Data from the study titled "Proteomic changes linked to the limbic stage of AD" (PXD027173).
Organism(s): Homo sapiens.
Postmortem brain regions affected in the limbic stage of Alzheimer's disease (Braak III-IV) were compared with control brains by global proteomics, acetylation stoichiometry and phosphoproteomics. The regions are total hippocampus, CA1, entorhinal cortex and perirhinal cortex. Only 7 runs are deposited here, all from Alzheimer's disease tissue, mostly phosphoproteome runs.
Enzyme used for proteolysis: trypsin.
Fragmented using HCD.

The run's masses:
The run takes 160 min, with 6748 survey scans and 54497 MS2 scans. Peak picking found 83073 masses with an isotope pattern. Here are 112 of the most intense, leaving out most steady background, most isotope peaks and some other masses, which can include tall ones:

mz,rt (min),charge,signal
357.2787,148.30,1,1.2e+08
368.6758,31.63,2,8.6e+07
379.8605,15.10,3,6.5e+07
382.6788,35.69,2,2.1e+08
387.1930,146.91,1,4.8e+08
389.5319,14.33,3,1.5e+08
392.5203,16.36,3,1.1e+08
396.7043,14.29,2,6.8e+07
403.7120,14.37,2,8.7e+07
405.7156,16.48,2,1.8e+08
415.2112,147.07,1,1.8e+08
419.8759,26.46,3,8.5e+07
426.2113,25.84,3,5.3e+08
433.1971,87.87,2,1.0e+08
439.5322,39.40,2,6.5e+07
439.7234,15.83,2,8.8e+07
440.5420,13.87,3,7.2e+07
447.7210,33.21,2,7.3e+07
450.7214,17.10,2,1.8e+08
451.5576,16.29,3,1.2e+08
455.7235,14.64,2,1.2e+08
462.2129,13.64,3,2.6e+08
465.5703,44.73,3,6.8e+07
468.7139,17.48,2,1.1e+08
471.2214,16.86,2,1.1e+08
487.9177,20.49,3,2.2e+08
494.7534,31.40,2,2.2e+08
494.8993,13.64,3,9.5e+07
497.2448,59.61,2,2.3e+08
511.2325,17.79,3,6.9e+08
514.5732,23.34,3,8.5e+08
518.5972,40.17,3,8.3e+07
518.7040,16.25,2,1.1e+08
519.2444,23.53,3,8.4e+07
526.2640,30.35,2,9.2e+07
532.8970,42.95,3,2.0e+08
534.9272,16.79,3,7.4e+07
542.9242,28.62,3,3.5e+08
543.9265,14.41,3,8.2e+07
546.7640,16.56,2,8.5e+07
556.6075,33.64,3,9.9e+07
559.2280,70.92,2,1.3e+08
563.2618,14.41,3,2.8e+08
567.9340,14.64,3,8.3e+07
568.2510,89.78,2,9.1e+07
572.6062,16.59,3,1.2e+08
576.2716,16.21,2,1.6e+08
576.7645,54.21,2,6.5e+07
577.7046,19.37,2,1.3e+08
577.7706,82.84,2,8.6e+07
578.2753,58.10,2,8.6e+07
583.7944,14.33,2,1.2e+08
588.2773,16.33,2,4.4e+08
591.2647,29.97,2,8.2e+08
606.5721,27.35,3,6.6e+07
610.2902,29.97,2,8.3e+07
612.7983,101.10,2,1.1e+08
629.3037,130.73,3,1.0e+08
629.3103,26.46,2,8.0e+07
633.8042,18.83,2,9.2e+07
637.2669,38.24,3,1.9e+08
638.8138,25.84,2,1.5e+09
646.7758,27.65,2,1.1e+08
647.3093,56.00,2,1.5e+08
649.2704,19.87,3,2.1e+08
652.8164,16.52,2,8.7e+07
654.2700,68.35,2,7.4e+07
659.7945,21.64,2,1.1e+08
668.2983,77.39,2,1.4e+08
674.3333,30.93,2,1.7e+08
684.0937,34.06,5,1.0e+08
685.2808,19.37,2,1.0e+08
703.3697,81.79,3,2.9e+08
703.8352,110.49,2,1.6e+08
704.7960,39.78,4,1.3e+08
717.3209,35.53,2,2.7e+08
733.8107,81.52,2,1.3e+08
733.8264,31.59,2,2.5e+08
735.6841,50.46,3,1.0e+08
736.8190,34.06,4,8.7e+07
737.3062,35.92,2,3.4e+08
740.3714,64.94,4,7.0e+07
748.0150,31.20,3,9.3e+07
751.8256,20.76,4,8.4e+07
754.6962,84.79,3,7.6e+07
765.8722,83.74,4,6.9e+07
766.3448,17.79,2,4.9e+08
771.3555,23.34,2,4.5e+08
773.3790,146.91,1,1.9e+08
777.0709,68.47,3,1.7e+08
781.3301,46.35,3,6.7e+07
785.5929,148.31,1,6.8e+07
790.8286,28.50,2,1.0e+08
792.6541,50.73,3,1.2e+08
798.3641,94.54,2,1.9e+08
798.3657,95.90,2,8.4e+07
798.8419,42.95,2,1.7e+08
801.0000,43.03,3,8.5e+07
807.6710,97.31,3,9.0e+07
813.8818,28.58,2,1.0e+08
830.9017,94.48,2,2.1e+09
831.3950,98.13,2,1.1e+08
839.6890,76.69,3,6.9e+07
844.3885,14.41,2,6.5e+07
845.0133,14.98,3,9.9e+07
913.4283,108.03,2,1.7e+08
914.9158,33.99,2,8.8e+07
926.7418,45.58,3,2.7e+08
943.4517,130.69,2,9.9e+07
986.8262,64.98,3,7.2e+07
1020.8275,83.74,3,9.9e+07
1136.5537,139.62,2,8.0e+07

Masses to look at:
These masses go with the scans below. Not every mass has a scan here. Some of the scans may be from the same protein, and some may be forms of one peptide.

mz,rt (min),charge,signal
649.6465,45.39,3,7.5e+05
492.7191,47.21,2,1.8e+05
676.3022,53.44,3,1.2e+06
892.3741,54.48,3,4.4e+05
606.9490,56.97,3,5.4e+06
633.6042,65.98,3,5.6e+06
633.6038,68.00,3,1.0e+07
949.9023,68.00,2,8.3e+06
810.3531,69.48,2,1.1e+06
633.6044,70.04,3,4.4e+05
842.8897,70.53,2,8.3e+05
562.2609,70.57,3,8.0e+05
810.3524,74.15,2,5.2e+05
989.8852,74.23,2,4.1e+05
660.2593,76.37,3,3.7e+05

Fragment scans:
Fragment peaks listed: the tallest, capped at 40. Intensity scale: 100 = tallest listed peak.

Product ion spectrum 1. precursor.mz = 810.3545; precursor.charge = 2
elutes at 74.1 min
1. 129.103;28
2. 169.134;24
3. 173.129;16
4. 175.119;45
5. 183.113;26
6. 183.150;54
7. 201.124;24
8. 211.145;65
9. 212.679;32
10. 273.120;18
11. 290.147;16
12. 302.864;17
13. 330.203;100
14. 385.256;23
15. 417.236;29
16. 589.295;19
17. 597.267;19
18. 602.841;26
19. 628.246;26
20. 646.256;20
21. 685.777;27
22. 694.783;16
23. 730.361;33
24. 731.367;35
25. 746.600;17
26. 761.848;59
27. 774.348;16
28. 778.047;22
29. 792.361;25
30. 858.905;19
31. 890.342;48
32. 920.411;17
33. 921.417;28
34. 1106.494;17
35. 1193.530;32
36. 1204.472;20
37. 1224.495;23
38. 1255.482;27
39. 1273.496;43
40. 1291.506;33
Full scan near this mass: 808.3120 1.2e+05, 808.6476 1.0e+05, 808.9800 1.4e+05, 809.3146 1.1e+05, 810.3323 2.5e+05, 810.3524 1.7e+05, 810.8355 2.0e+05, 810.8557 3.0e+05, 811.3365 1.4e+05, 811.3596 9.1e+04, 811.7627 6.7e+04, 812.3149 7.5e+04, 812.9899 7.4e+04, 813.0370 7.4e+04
Putative peptide: SHSS(ph)PSLNPDTSPIT
Posterior probability: 0.20
Alternatives: SHSSPS(ph)LNPDTSPIT (0.20); S(ph)HSSPSLNPDTSPIT (0.10)
The peaks do not settle the modification site.
Source protein: PH and SEC7 domain-containing protein 3 (PSD3, Q9NYI0), if the peptide is right
Peak assignments (top candidate): 330.203 is y3+; 417.236 is y4+; 685.777 is b13-NH3++; 730.361 is y7+; 792.361 is b8-H3PO4+; 890.342 is b8+; 1273.496 is b12-NH3+

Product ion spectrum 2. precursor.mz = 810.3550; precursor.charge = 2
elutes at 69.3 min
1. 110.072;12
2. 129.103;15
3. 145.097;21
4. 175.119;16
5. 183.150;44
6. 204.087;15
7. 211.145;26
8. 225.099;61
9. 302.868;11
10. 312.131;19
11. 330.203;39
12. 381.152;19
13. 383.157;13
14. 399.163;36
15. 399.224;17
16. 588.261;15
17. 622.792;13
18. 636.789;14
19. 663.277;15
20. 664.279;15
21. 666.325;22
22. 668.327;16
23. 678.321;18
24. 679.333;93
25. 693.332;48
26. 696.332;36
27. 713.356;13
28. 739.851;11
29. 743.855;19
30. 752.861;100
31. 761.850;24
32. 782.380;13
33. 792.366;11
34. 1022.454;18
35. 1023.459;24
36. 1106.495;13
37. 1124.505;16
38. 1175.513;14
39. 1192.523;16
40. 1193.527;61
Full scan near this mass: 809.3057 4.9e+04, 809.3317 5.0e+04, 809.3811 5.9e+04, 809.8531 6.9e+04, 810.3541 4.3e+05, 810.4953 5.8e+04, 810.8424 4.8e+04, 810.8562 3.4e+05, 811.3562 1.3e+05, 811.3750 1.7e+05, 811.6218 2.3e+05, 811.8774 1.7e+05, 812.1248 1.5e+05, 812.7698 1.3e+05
Putative peptide: SHSSPSLNPDTS(ph)PIT
Posterior probability: 0.90
Alternatives: SHSSPSLNPDT(ph)SPIT (0.10)
The peaks do not settle the modification site.
Source protein: PH and SEC7 domain-containing protein 3 (PSD3, Q9NYI0)
Peak assignments (top candidate): 110.072 is imm H; 225.099 is b2+; 312.131 is b3+; 330.203 is y3+; 381.152 is b4-H2O+; 399.163 is b4+; 399.224 is y4-H3PO4+; 678.321 is b7-H2O+; 696.332 is b7+; 792.366 is b8-H2O+; 1022.454 is b10+; 1192.523 is b12-H3PO4+

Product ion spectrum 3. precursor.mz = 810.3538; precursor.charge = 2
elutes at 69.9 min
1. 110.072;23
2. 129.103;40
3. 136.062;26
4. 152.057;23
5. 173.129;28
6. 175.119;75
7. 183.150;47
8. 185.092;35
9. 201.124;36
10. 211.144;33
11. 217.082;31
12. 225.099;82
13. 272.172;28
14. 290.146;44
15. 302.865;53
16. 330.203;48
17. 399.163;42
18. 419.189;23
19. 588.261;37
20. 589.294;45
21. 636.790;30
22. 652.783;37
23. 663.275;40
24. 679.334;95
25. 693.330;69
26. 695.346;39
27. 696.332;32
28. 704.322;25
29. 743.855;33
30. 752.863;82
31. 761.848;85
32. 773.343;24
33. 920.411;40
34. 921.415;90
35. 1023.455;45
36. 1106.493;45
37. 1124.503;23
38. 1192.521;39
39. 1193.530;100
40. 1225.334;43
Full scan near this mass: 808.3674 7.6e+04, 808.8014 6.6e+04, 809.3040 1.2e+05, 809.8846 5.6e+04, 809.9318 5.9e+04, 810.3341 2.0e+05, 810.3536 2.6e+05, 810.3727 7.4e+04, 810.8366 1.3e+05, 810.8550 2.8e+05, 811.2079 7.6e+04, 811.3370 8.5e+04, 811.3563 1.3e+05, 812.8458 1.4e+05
Same precursor as scan 2. Recurring here: that scan's b2+, b4+, b7+ and y3+.
Putative peptide: SHSSPSLNPDTS(ph)PIT
Posterior probability: 0.60
Alternatives: SHSSPSLNPDT(ph)SPIT (0.20)
The peaks do not settle the modification site.
Source protein: PH and SEC7 domain-containing protein 3 (PSD3, Q9NYI0), if the peptide is right
Peak assignments (top candidate): 110.072 is imm H; 225.099 is b2+; 330.203 is y3+; 399.163 is b4+; 696.332 is b7+; 1192.521 is b12-H3PO4+

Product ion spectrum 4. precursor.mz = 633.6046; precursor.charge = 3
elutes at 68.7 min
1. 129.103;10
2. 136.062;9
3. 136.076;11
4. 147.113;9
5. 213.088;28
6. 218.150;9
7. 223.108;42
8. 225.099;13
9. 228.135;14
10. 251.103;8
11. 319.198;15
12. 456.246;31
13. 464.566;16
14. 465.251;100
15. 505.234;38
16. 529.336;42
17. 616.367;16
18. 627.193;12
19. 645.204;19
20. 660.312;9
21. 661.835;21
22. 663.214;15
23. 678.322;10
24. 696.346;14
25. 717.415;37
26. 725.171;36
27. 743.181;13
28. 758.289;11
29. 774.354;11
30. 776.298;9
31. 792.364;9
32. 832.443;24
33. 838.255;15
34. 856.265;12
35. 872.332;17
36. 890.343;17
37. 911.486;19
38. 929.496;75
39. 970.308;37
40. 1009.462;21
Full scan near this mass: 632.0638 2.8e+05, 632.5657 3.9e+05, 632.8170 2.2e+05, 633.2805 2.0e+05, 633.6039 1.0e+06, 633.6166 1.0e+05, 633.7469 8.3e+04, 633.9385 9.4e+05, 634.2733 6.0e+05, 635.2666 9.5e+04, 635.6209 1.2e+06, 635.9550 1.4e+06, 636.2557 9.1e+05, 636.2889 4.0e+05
Putative peptide: SHS(ph)S(ph)PSLNPDTSPITAK
Posterior probability: 0.95
Alternatives: nothing close
Source protein: PH and SEC7 domain-containing protein 3 (PSD3, Q9NYI0)
Peak assignments: 129.103 is y1-H2O+; 147.113 is y1+; 213.088 is internal PD; 218.150 is y2+; 225.099 is b2+; 228.135 is internal LN; 319.198 is y3+; 456.246 is y9-H2O++; 465.251 is y9++; 529.336 is y5+; 616.367 is y6+; 645.204 is b6-H3PO4+; 717.415 is y7+; 725.171 is b6-H2O+; 743.181 is b6+; 758.289 is b7-H3PO4+; 832.443 is y8+; 838.255 is b7-H2O+; 856.265 is b7+; 872.332 is b8-H3PO4+; 911.486 is y9-H2O+; 929.496 is y9+; 970.308 is b8+

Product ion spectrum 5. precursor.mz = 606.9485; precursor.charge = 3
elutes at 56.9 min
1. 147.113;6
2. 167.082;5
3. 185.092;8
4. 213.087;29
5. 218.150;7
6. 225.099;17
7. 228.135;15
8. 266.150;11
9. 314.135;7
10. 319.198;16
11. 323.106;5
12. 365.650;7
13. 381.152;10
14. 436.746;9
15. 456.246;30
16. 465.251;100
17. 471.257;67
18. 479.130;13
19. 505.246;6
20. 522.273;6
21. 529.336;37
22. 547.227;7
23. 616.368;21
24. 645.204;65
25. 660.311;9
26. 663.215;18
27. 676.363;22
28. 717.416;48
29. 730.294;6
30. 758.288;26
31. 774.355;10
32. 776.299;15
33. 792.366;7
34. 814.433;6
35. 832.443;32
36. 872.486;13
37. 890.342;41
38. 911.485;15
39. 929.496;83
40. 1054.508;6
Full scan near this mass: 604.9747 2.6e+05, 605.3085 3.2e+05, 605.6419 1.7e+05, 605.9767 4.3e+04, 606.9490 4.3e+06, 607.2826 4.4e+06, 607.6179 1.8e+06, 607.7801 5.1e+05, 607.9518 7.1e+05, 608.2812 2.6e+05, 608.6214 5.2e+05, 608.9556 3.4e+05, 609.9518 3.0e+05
Relative to scan 4, the neutral mass is about 79.97 Da lighter. Recurring here: scan 4's y2+, y3+, y5+, y6+, y7+, y8+, y9+ and y9++. Shifted by that mass: scan 4's b6+ to 663.215, b7+ to 776.299, b8+ to 890.342.
Putative peptide: SHSS(ph)PSLNPDTSPITAK
Posterior probability: 0.75
Alternatives: SHS(ph)SPSLNPDTSPITAK (0.20)
The peaks do not settle the modification site.
Source protein: PH and SEC7 domain-containing protein 3 (PSD3, Q9NYI0)
Peak assignments (top candidate): 147.113 is y1+; 167.082 is internal PS-H2O; 185.092 is internal PS; 213.087 is internal PD; 218.150 is y2+; 225.099 is b2+; 228.135 is internal LN; 314.135 is internal PDT; 319.198 is y3+; 323.106 is b6-H2O++; 381.152 is b4-H3PO4+; 456.246 is y9-H2O++; 465.251 is y9++; 479.130 is b4+; 522.273 is y10++; 529.336 is y5+; 616.368 is y6+; 645.204 is b6-H2O+; 663.215 is b6+; 717.416 is y7+; 758.288 is b7-H2O+; 776.299 is b7+; 792.366 is b8-H3PO4+; 814.433 is y8-H2O+; 832.443 is y8+; 890.342 is b8+; 911.485 is y9-H2O+; 929.496 is y9+

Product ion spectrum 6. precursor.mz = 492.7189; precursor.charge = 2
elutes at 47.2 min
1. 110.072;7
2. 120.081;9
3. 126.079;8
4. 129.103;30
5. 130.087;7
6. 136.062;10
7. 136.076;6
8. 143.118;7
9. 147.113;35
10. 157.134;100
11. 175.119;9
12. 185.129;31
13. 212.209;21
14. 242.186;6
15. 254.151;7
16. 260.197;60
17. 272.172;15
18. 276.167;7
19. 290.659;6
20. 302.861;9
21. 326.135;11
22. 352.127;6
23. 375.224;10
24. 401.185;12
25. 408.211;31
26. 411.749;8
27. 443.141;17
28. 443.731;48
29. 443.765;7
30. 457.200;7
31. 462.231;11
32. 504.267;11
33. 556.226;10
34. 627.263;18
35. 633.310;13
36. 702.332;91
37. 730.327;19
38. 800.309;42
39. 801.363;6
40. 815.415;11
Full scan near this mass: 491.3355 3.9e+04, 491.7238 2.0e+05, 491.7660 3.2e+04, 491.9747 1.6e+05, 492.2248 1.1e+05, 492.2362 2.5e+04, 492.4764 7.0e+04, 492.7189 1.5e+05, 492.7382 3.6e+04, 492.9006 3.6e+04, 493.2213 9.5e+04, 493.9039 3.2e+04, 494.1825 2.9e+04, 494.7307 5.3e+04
Putative peptide: ALS(ph)EEDLK
Posterior probability: 0.99
Alternatives: nothing close
Source protein: PH and SEC7 domain-containing protein 3 (PSD3, Q9NYI0)
Peak assignments: 129.103 is y1-H2O+; 130.087 is y1-NH3+; 147.113 is y1+; 157.134 is a2+; 185.129 is b2+; 242.186 is y2-H2O+; 254.151 is b3-H3PO4+; 260.197 is y2+; 352.127 is b3+; 375.224 is y3+; 408.211 is y7-H3PO4++; 443.731 is precursor-H3PO4++; 457.200 is y7++; 504.267 is y4+; 627.263 is b6-H3PO4+; 633.310 is y5+; 702.332 is y6-H3PO4+; 800.309 is y6+; 815.415 is y7-H3PO4+

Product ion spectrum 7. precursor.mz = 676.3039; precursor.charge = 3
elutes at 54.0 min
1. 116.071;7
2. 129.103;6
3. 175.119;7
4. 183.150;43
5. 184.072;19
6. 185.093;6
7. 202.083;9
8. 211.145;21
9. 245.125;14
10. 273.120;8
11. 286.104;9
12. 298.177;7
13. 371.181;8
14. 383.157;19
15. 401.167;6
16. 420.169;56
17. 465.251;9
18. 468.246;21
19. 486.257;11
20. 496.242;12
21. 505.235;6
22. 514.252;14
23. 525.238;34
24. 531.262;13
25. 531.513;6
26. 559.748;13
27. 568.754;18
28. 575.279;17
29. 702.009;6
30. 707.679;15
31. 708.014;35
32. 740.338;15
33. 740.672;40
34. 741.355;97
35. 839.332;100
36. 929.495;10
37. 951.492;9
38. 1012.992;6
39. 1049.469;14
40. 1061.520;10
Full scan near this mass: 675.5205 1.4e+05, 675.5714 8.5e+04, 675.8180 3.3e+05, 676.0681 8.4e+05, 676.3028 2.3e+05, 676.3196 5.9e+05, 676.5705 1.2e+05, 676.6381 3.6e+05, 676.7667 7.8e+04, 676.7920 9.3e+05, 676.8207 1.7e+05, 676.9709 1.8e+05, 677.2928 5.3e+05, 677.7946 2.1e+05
Putative peptide: KS(ph)HSS(ph)PSLNPDTSPITAK
Posterior probability: 0.15
Alternatives: KSHSS(ph)PS(ph)LNPDTSPITAK (0.15); KSHS(ph)S(ph)PSLNPDTSPITAK (0.15); KS(ph)HSSPS(ph)LNPDTSPITAK (0.05)
The peaks do not settle the modification site.
Source protein: PH and SEC7 domain-containing protein 3 (PSD3, Q9NYI0), if the peptide is right
Peak assignments (top candidate): 129.103 is y1-H2O+; 465.251 is y9++; 929.495 is y9+

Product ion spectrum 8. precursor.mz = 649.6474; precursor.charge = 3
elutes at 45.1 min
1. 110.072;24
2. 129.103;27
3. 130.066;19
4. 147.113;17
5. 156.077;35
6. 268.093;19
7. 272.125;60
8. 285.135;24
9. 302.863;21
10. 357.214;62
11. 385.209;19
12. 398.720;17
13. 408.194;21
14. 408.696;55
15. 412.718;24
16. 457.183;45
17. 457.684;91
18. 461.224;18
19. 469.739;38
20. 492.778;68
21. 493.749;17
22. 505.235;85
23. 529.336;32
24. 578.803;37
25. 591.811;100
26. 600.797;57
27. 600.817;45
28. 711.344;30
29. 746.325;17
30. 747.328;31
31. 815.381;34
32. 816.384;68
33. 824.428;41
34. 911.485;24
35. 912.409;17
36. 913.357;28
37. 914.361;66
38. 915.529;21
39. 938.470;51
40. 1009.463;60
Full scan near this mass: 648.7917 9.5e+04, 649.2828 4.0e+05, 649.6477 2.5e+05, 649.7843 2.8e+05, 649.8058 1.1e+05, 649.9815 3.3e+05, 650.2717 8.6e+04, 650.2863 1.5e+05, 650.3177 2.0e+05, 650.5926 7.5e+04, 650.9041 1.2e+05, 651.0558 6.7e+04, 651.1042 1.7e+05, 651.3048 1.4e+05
Putative peptide: KSHSSPSLNPDTS(ph)PITAK
Posterior probability: 0.80
Alternatives: KSHSSPSLNPDT(ph)SPITAK (0.10)
The peaks do not settle the modification site.
Source protein: PH and SEC7 domain-containing protein 3 (PSD3, Q9NYI0)
Peak assignments (top candidate): 110.072 is imm H; 129.103 is y1-H2O+; 147.113 is y1+; 272.125 is internal SSP; 385.209 is internal SPSL; 412.718 is b8++; 461.224 is b9-NH3++; 469.739 is b9++; 505.235 is y9++; 529.336 is y5+; 711.344 is b7+; 824.428 is b8+; 911.485 is y9-H3PO4+; 912.409 is y8+; 938.470 is b9+; 1009.463 is y9+

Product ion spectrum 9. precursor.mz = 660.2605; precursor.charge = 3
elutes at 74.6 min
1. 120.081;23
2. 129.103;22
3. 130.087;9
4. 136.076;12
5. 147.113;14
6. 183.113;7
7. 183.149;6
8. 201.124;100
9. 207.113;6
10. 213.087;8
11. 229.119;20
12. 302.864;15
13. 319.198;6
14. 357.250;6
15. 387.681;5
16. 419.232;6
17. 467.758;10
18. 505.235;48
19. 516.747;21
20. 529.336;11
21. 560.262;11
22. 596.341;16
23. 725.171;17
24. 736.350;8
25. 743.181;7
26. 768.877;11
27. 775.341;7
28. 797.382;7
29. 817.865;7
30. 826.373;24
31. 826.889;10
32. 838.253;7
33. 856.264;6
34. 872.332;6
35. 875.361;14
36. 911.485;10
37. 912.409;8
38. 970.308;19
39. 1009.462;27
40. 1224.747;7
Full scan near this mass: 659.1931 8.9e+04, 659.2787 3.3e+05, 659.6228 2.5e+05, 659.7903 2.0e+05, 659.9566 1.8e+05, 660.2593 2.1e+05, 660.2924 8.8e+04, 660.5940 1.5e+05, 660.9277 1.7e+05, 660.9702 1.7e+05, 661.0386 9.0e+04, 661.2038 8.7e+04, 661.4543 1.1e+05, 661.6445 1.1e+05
Putative peptide: S(ph)HSS(ph)PSLNPDTS(ph)PITAK
Posterior probability: 0.40
Alternatives: SHS(ph)S(ph)PSLNPDTS(ph)PITAK (0.35); S(ph)HS(ph)SPSLNPDTS(ph)PITAK (0.10); S(ph)HSS(ph)PSLNPDT(ph)SPITAK (0.05)
The peaks do not settle the modification site.
Source protein: PH and SEC7 domain-containing protein 3 (PSD3, Q9NYI0)
Peak assignments (top candidate): 129.103 is y1-H2O+; 130.087 is y1-NH3+; 147.113 is y1+; 201.124 is y2-NH3+; 213.087 is internal PD; 319.198 is y3+; 505.235 is y9++; 529.336 is y5+; 725.171 is b6-H2O+; 743.181 is b6+; 797.382 is y7+; 838.253 is b7-H2O+; 856.264 is b7+; 872.332 is b8-H3PO4+; 911.485 is y9-H3PO4+; 912.409 is y8+; 970.308 is b8+; 1009.462 is y9+

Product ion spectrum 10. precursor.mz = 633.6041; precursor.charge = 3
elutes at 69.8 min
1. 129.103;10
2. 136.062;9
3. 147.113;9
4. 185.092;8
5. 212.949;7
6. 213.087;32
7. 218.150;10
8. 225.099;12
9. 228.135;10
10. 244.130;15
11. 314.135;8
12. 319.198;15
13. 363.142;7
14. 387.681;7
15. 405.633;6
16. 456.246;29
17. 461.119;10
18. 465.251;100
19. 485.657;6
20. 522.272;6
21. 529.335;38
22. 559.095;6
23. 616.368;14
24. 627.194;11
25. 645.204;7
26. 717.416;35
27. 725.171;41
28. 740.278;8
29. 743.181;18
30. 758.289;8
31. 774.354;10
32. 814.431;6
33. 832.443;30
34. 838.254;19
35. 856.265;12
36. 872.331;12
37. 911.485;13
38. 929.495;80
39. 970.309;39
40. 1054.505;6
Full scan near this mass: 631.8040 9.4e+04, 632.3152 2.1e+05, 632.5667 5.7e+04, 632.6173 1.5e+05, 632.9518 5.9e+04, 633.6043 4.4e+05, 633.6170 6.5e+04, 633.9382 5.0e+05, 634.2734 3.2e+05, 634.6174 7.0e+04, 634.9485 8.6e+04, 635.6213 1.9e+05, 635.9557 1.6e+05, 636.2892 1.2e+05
The same precursor as scan 4. Recurring here: scan 4's y2+, y3+, y5+, y6+, y7+, y8+, y9+ and y9++.
Putative peptide: SHS(ph)S(ph)PSLNPDTSPITAK
Posterior probability: 0.90
Alternatives: S(ph)HSS(ph)PSLNPDTSPITAK (0.05)
The peaks do not settle the modification site.
Source protein: PH and SEC7 domain-containing protein 3 (PSD3, Q9NYI0)
Peak assignments (top candidate): 129.103 is y1-H2O+; 147.113 is y1+; 185.092 is internal PS; 213.087 is internal PD; 218.150 is y2+; 225.099 is b2+; 228.135 is internal LN; 314.135 is internal PDT; 319.198 is y3+; 456.246 is y9-H2O++; 461.119 is b4-H3PO4+; 465.251 is y9++; 485.657 is b8++; 522.272 is y10++; 529.335 is y5+; 559.095 is b4+; 616.368 is y6+; 645.204 is b6-H3PO4+; 717.416 is y7+; 725.171 is b6-H2O+; 743.181 is b6+; 758.289 is b7-H3PO4+; 814.431 is y8-H2O+; 832.443 is y8+; 838.254 is b7-H2O+; 856.265 is b7+; 872.331 is b8-H3PO4+; 911.485 is y9-H2O+; 929.495 is y9+; 970.309 is b8+

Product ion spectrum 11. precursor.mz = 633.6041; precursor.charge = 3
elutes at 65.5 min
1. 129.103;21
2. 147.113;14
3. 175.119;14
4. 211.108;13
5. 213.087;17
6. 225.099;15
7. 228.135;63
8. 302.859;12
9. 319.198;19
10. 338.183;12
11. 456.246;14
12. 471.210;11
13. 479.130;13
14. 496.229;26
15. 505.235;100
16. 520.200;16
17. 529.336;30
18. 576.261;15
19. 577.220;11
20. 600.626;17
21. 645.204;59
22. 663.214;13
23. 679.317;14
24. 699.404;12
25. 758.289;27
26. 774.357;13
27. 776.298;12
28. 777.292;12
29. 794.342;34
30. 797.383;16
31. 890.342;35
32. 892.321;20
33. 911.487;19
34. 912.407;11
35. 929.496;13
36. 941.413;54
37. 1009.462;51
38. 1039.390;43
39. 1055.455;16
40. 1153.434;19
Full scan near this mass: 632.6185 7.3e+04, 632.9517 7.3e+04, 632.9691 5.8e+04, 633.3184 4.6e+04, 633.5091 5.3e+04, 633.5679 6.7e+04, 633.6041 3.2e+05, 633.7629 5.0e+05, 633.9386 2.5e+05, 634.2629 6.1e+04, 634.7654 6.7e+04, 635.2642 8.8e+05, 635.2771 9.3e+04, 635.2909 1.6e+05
Same precursor as scan 10, but 4 min earlier. A modification may sit on another residue here, which would move the fragments between the two sites. The peaks in common include scan 10's b2+, y1+, y3+ and y5+.
Putative peptide: SHSS(ph)PSLNPDTS(ph)PITAK
Posterior probability: 0.65
Alternatives: SHS(ph)SPSLNPDTS(ph)PITAK (0.15); SHSS(ph)PSLNPDT(ph)SPITAK (0.10)
The peaks do not settle the modification site.
Source protein: PH and SEC7 domain-containing protein 3 (PSD3, Q9NYI0)
Peak assignments (top candidate): 129.103 is y1-H2O+; 147.113 is y1+; 213.087 is internal PD; 225.099 is b2+; 228.135 is internal LN; 319.198 is y3+; 456.246 is y9-H3PO4++; 479.130 is b4+; 496.229 is y9-H2O++; 505.235 is y9++; 529.336 is y5+; 645.204 is b6-H2O+; 663.214 is b6+; 699.404 is y7-H3PO4+; 758.289 is b7-H2O+; 776.298 is b7+; 794.342 is y14++; 797.383 is y7+; 890.342 is b8+; 911.487 is y9-H3PO4+; 912.407 is y8+; 1009.462 is y9+

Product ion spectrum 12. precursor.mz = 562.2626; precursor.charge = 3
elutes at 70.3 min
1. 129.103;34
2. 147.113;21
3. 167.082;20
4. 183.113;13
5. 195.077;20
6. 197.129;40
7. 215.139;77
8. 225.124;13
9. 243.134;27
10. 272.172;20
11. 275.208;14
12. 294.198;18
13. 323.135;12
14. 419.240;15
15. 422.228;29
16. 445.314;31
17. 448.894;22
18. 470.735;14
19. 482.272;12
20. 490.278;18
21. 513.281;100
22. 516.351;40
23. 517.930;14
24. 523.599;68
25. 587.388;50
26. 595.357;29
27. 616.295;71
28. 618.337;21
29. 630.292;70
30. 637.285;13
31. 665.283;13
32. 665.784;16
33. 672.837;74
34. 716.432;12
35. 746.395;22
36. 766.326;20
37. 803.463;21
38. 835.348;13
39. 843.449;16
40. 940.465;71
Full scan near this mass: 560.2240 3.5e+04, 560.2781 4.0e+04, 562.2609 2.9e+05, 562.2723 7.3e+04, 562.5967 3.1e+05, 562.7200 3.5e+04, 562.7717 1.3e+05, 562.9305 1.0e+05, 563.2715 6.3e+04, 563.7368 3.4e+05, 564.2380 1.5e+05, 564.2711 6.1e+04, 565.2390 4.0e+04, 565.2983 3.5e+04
Putative peptide: ELLS(ph)N(deam)DESEAAGLKK
Posterior probability: 0.90
Alternatives: nothing close
Source protein: PH and SEC7 domain-containing protein 3 (PSD3, Q9NYI0)
Peak assignments: 129.103 is y1-H2O+; 147.113 is y1+; 215.139 is a2+; 225.124 is b2-H2O+; 243.134 is b2+; 275.208 is y2+; 294.198 is y6++; 445.314 is y4+; 516.351 is y5+; 587.388 is y6+; 616.295 is y12-H3PO4++; 665.283 is y12++; 665.784 is y12++ isotope; 672.837 is y13-H3PO4++; 716.432 is y7+; 803.463 is y8+

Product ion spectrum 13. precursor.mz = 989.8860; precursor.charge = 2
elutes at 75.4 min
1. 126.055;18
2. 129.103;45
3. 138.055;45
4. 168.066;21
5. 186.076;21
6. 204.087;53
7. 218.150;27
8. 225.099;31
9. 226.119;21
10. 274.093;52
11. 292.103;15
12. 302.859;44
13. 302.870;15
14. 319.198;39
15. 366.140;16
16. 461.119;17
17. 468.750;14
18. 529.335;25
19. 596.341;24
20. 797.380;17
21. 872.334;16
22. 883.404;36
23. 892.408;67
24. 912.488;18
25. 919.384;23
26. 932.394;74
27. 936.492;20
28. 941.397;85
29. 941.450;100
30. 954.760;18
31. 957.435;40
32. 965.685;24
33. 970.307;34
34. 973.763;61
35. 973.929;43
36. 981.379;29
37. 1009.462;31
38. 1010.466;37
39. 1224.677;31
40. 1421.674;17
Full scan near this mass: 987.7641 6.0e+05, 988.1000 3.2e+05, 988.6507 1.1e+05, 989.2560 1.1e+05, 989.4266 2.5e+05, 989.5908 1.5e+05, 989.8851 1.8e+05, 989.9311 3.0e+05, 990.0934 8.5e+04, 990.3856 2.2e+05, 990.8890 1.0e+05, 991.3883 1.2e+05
Putative peptide: SHS(ph)S(ph)PSLNPDTS(ph)PITAK
Posterior probability: 0.30
Alternatives: S(ph)HSS(ph)PSLNPDTS(ph)PITAK (0.20); SHS(ph)S(ph)PSLNPDT(ph)SPITAK (0.10); S(ph)HS(ph)SPSLNPDTS(ph)PITAK (0.05)
The peaks do not settle the modification site.
Source protein: PH and SEC7 domain-containing protein 3 (PSD3, Q9NYI0), if the peptide is right
Peak assignments (top candidate): 129.103 is y1-H2O+; 218.150 is y2+; 225.099 is b2+; 319.198 is y3+; 461.119 is b4-H3PO4+; 529.335 is y5+; 797.380 is y7+; 872.334 is b8-H3PO4+; 970.307 is b8+; 981.379 is precursor-NH3++; 1009.462 is y9+; 1010.466 is y9+ isotope

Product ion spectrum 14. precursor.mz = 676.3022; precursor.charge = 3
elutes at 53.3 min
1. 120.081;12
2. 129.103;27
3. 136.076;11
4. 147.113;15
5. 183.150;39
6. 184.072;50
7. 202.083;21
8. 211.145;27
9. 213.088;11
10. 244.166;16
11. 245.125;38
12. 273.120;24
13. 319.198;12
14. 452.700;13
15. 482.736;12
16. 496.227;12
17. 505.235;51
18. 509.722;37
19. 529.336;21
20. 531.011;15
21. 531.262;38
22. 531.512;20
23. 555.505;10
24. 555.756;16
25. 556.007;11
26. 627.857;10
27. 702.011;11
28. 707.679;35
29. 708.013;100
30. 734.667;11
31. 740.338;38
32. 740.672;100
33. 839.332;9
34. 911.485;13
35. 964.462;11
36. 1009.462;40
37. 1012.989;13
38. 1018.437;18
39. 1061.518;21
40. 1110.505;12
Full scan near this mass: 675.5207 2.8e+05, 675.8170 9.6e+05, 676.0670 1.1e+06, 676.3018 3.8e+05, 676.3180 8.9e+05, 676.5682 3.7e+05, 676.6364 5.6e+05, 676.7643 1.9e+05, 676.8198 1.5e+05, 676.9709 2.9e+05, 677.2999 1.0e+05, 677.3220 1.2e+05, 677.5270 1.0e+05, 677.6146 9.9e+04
Putative peptide: KSHSS(ph)PSLNPDTS(ph)PITAK
Posterior probability: 0.40
Alternatives: KSHSSPS(ph)LNPDTS(ph)PITAK (0.15); KS(ph)HSSPSLNPDTS(ph)PITAK (0.10); KSHS(ph)SPSLNPDTS(ph)PITAK (0.10)
The peaks do not settle the modification site.
Source protein: PH and SEC7 domain-containing protein 3 (PSD3, Q9NYI0), if the peptide is right
Peak assignments (top candidate): 129.103 is y1-H2O+; 147.113 is y1+; 319.198 is y3+; 452.700 is b8++; 496.227 is y9-H2O++; 505.235 is y9++; 509.722 is b9++; 529.336 is y5+; 911.485 is y9-H3PO4+; 1009.462 is y9+; 1018.437 is b9+

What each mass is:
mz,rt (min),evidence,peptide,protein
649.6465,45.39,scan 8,KSHSSPSLNPDTS(ph)PITAK (site uncertain),PSD3
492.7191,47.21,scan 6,ALS(ph)EEDLK,PSD3
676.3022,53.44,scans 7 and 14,KSHSS(ph)PSLNPDTS(ph)PITAK (only a guess),"PSD3, if the peptide is right"
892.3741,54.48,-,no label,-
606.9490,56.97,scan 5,SHSS(ph)PSLNPDTSPITAK (site uncertain),PSD3
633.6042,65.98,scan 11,SHSS(ph)PSLNPDTS(ph)PITAK (site uncertain),PSD3
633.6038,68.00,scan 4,SHS(ph)S(ph)PSLNPDTSPITAK,PSD3
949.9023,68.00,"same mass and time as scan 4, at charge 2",SHS(ph)S(ph)PSLNPDTSPITAK,PSD3
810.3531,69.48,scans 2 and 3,SHSSPSLNPDTS(ph)PIT (site uncertain),PSD3
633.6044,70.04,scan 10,SHS(ph)S(ph)PSLNPDTSPITAK (site uncertain),PSD3
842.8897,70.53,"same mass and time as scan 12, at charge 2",ELLS(ph)N(deam)DESEAAGLKK,PSD3
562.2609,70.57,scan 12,ELLS(ph)N(deam)DESEAAGLKK,PSD3
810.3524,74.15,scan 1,SHSS(ph)PSLNPDTSPIT (only a guess),"PSD3, if the peptide is right"
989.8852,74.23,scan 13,SHS(ph)S(ph)PSLNPDTS(ph)PITAK (only a guess),"PSD3, if the peptide is right"
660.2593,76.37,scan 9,S(ph)HSS(ph)PSLNPDTS(ph)PITAK (site uncertain),PSD3

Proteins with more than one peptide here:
- Scans 2, 4, 5, 6, 8, 9, 10, 11 and 12: 5 peptides of PH and SEC7 domain-containing protein 3 (PSD3, Q9NYI0). These scans cover residues 836-843 and 994-1025 of its 1048 residues. Scans 1, 3, 7, 13 and 14 may belong here too.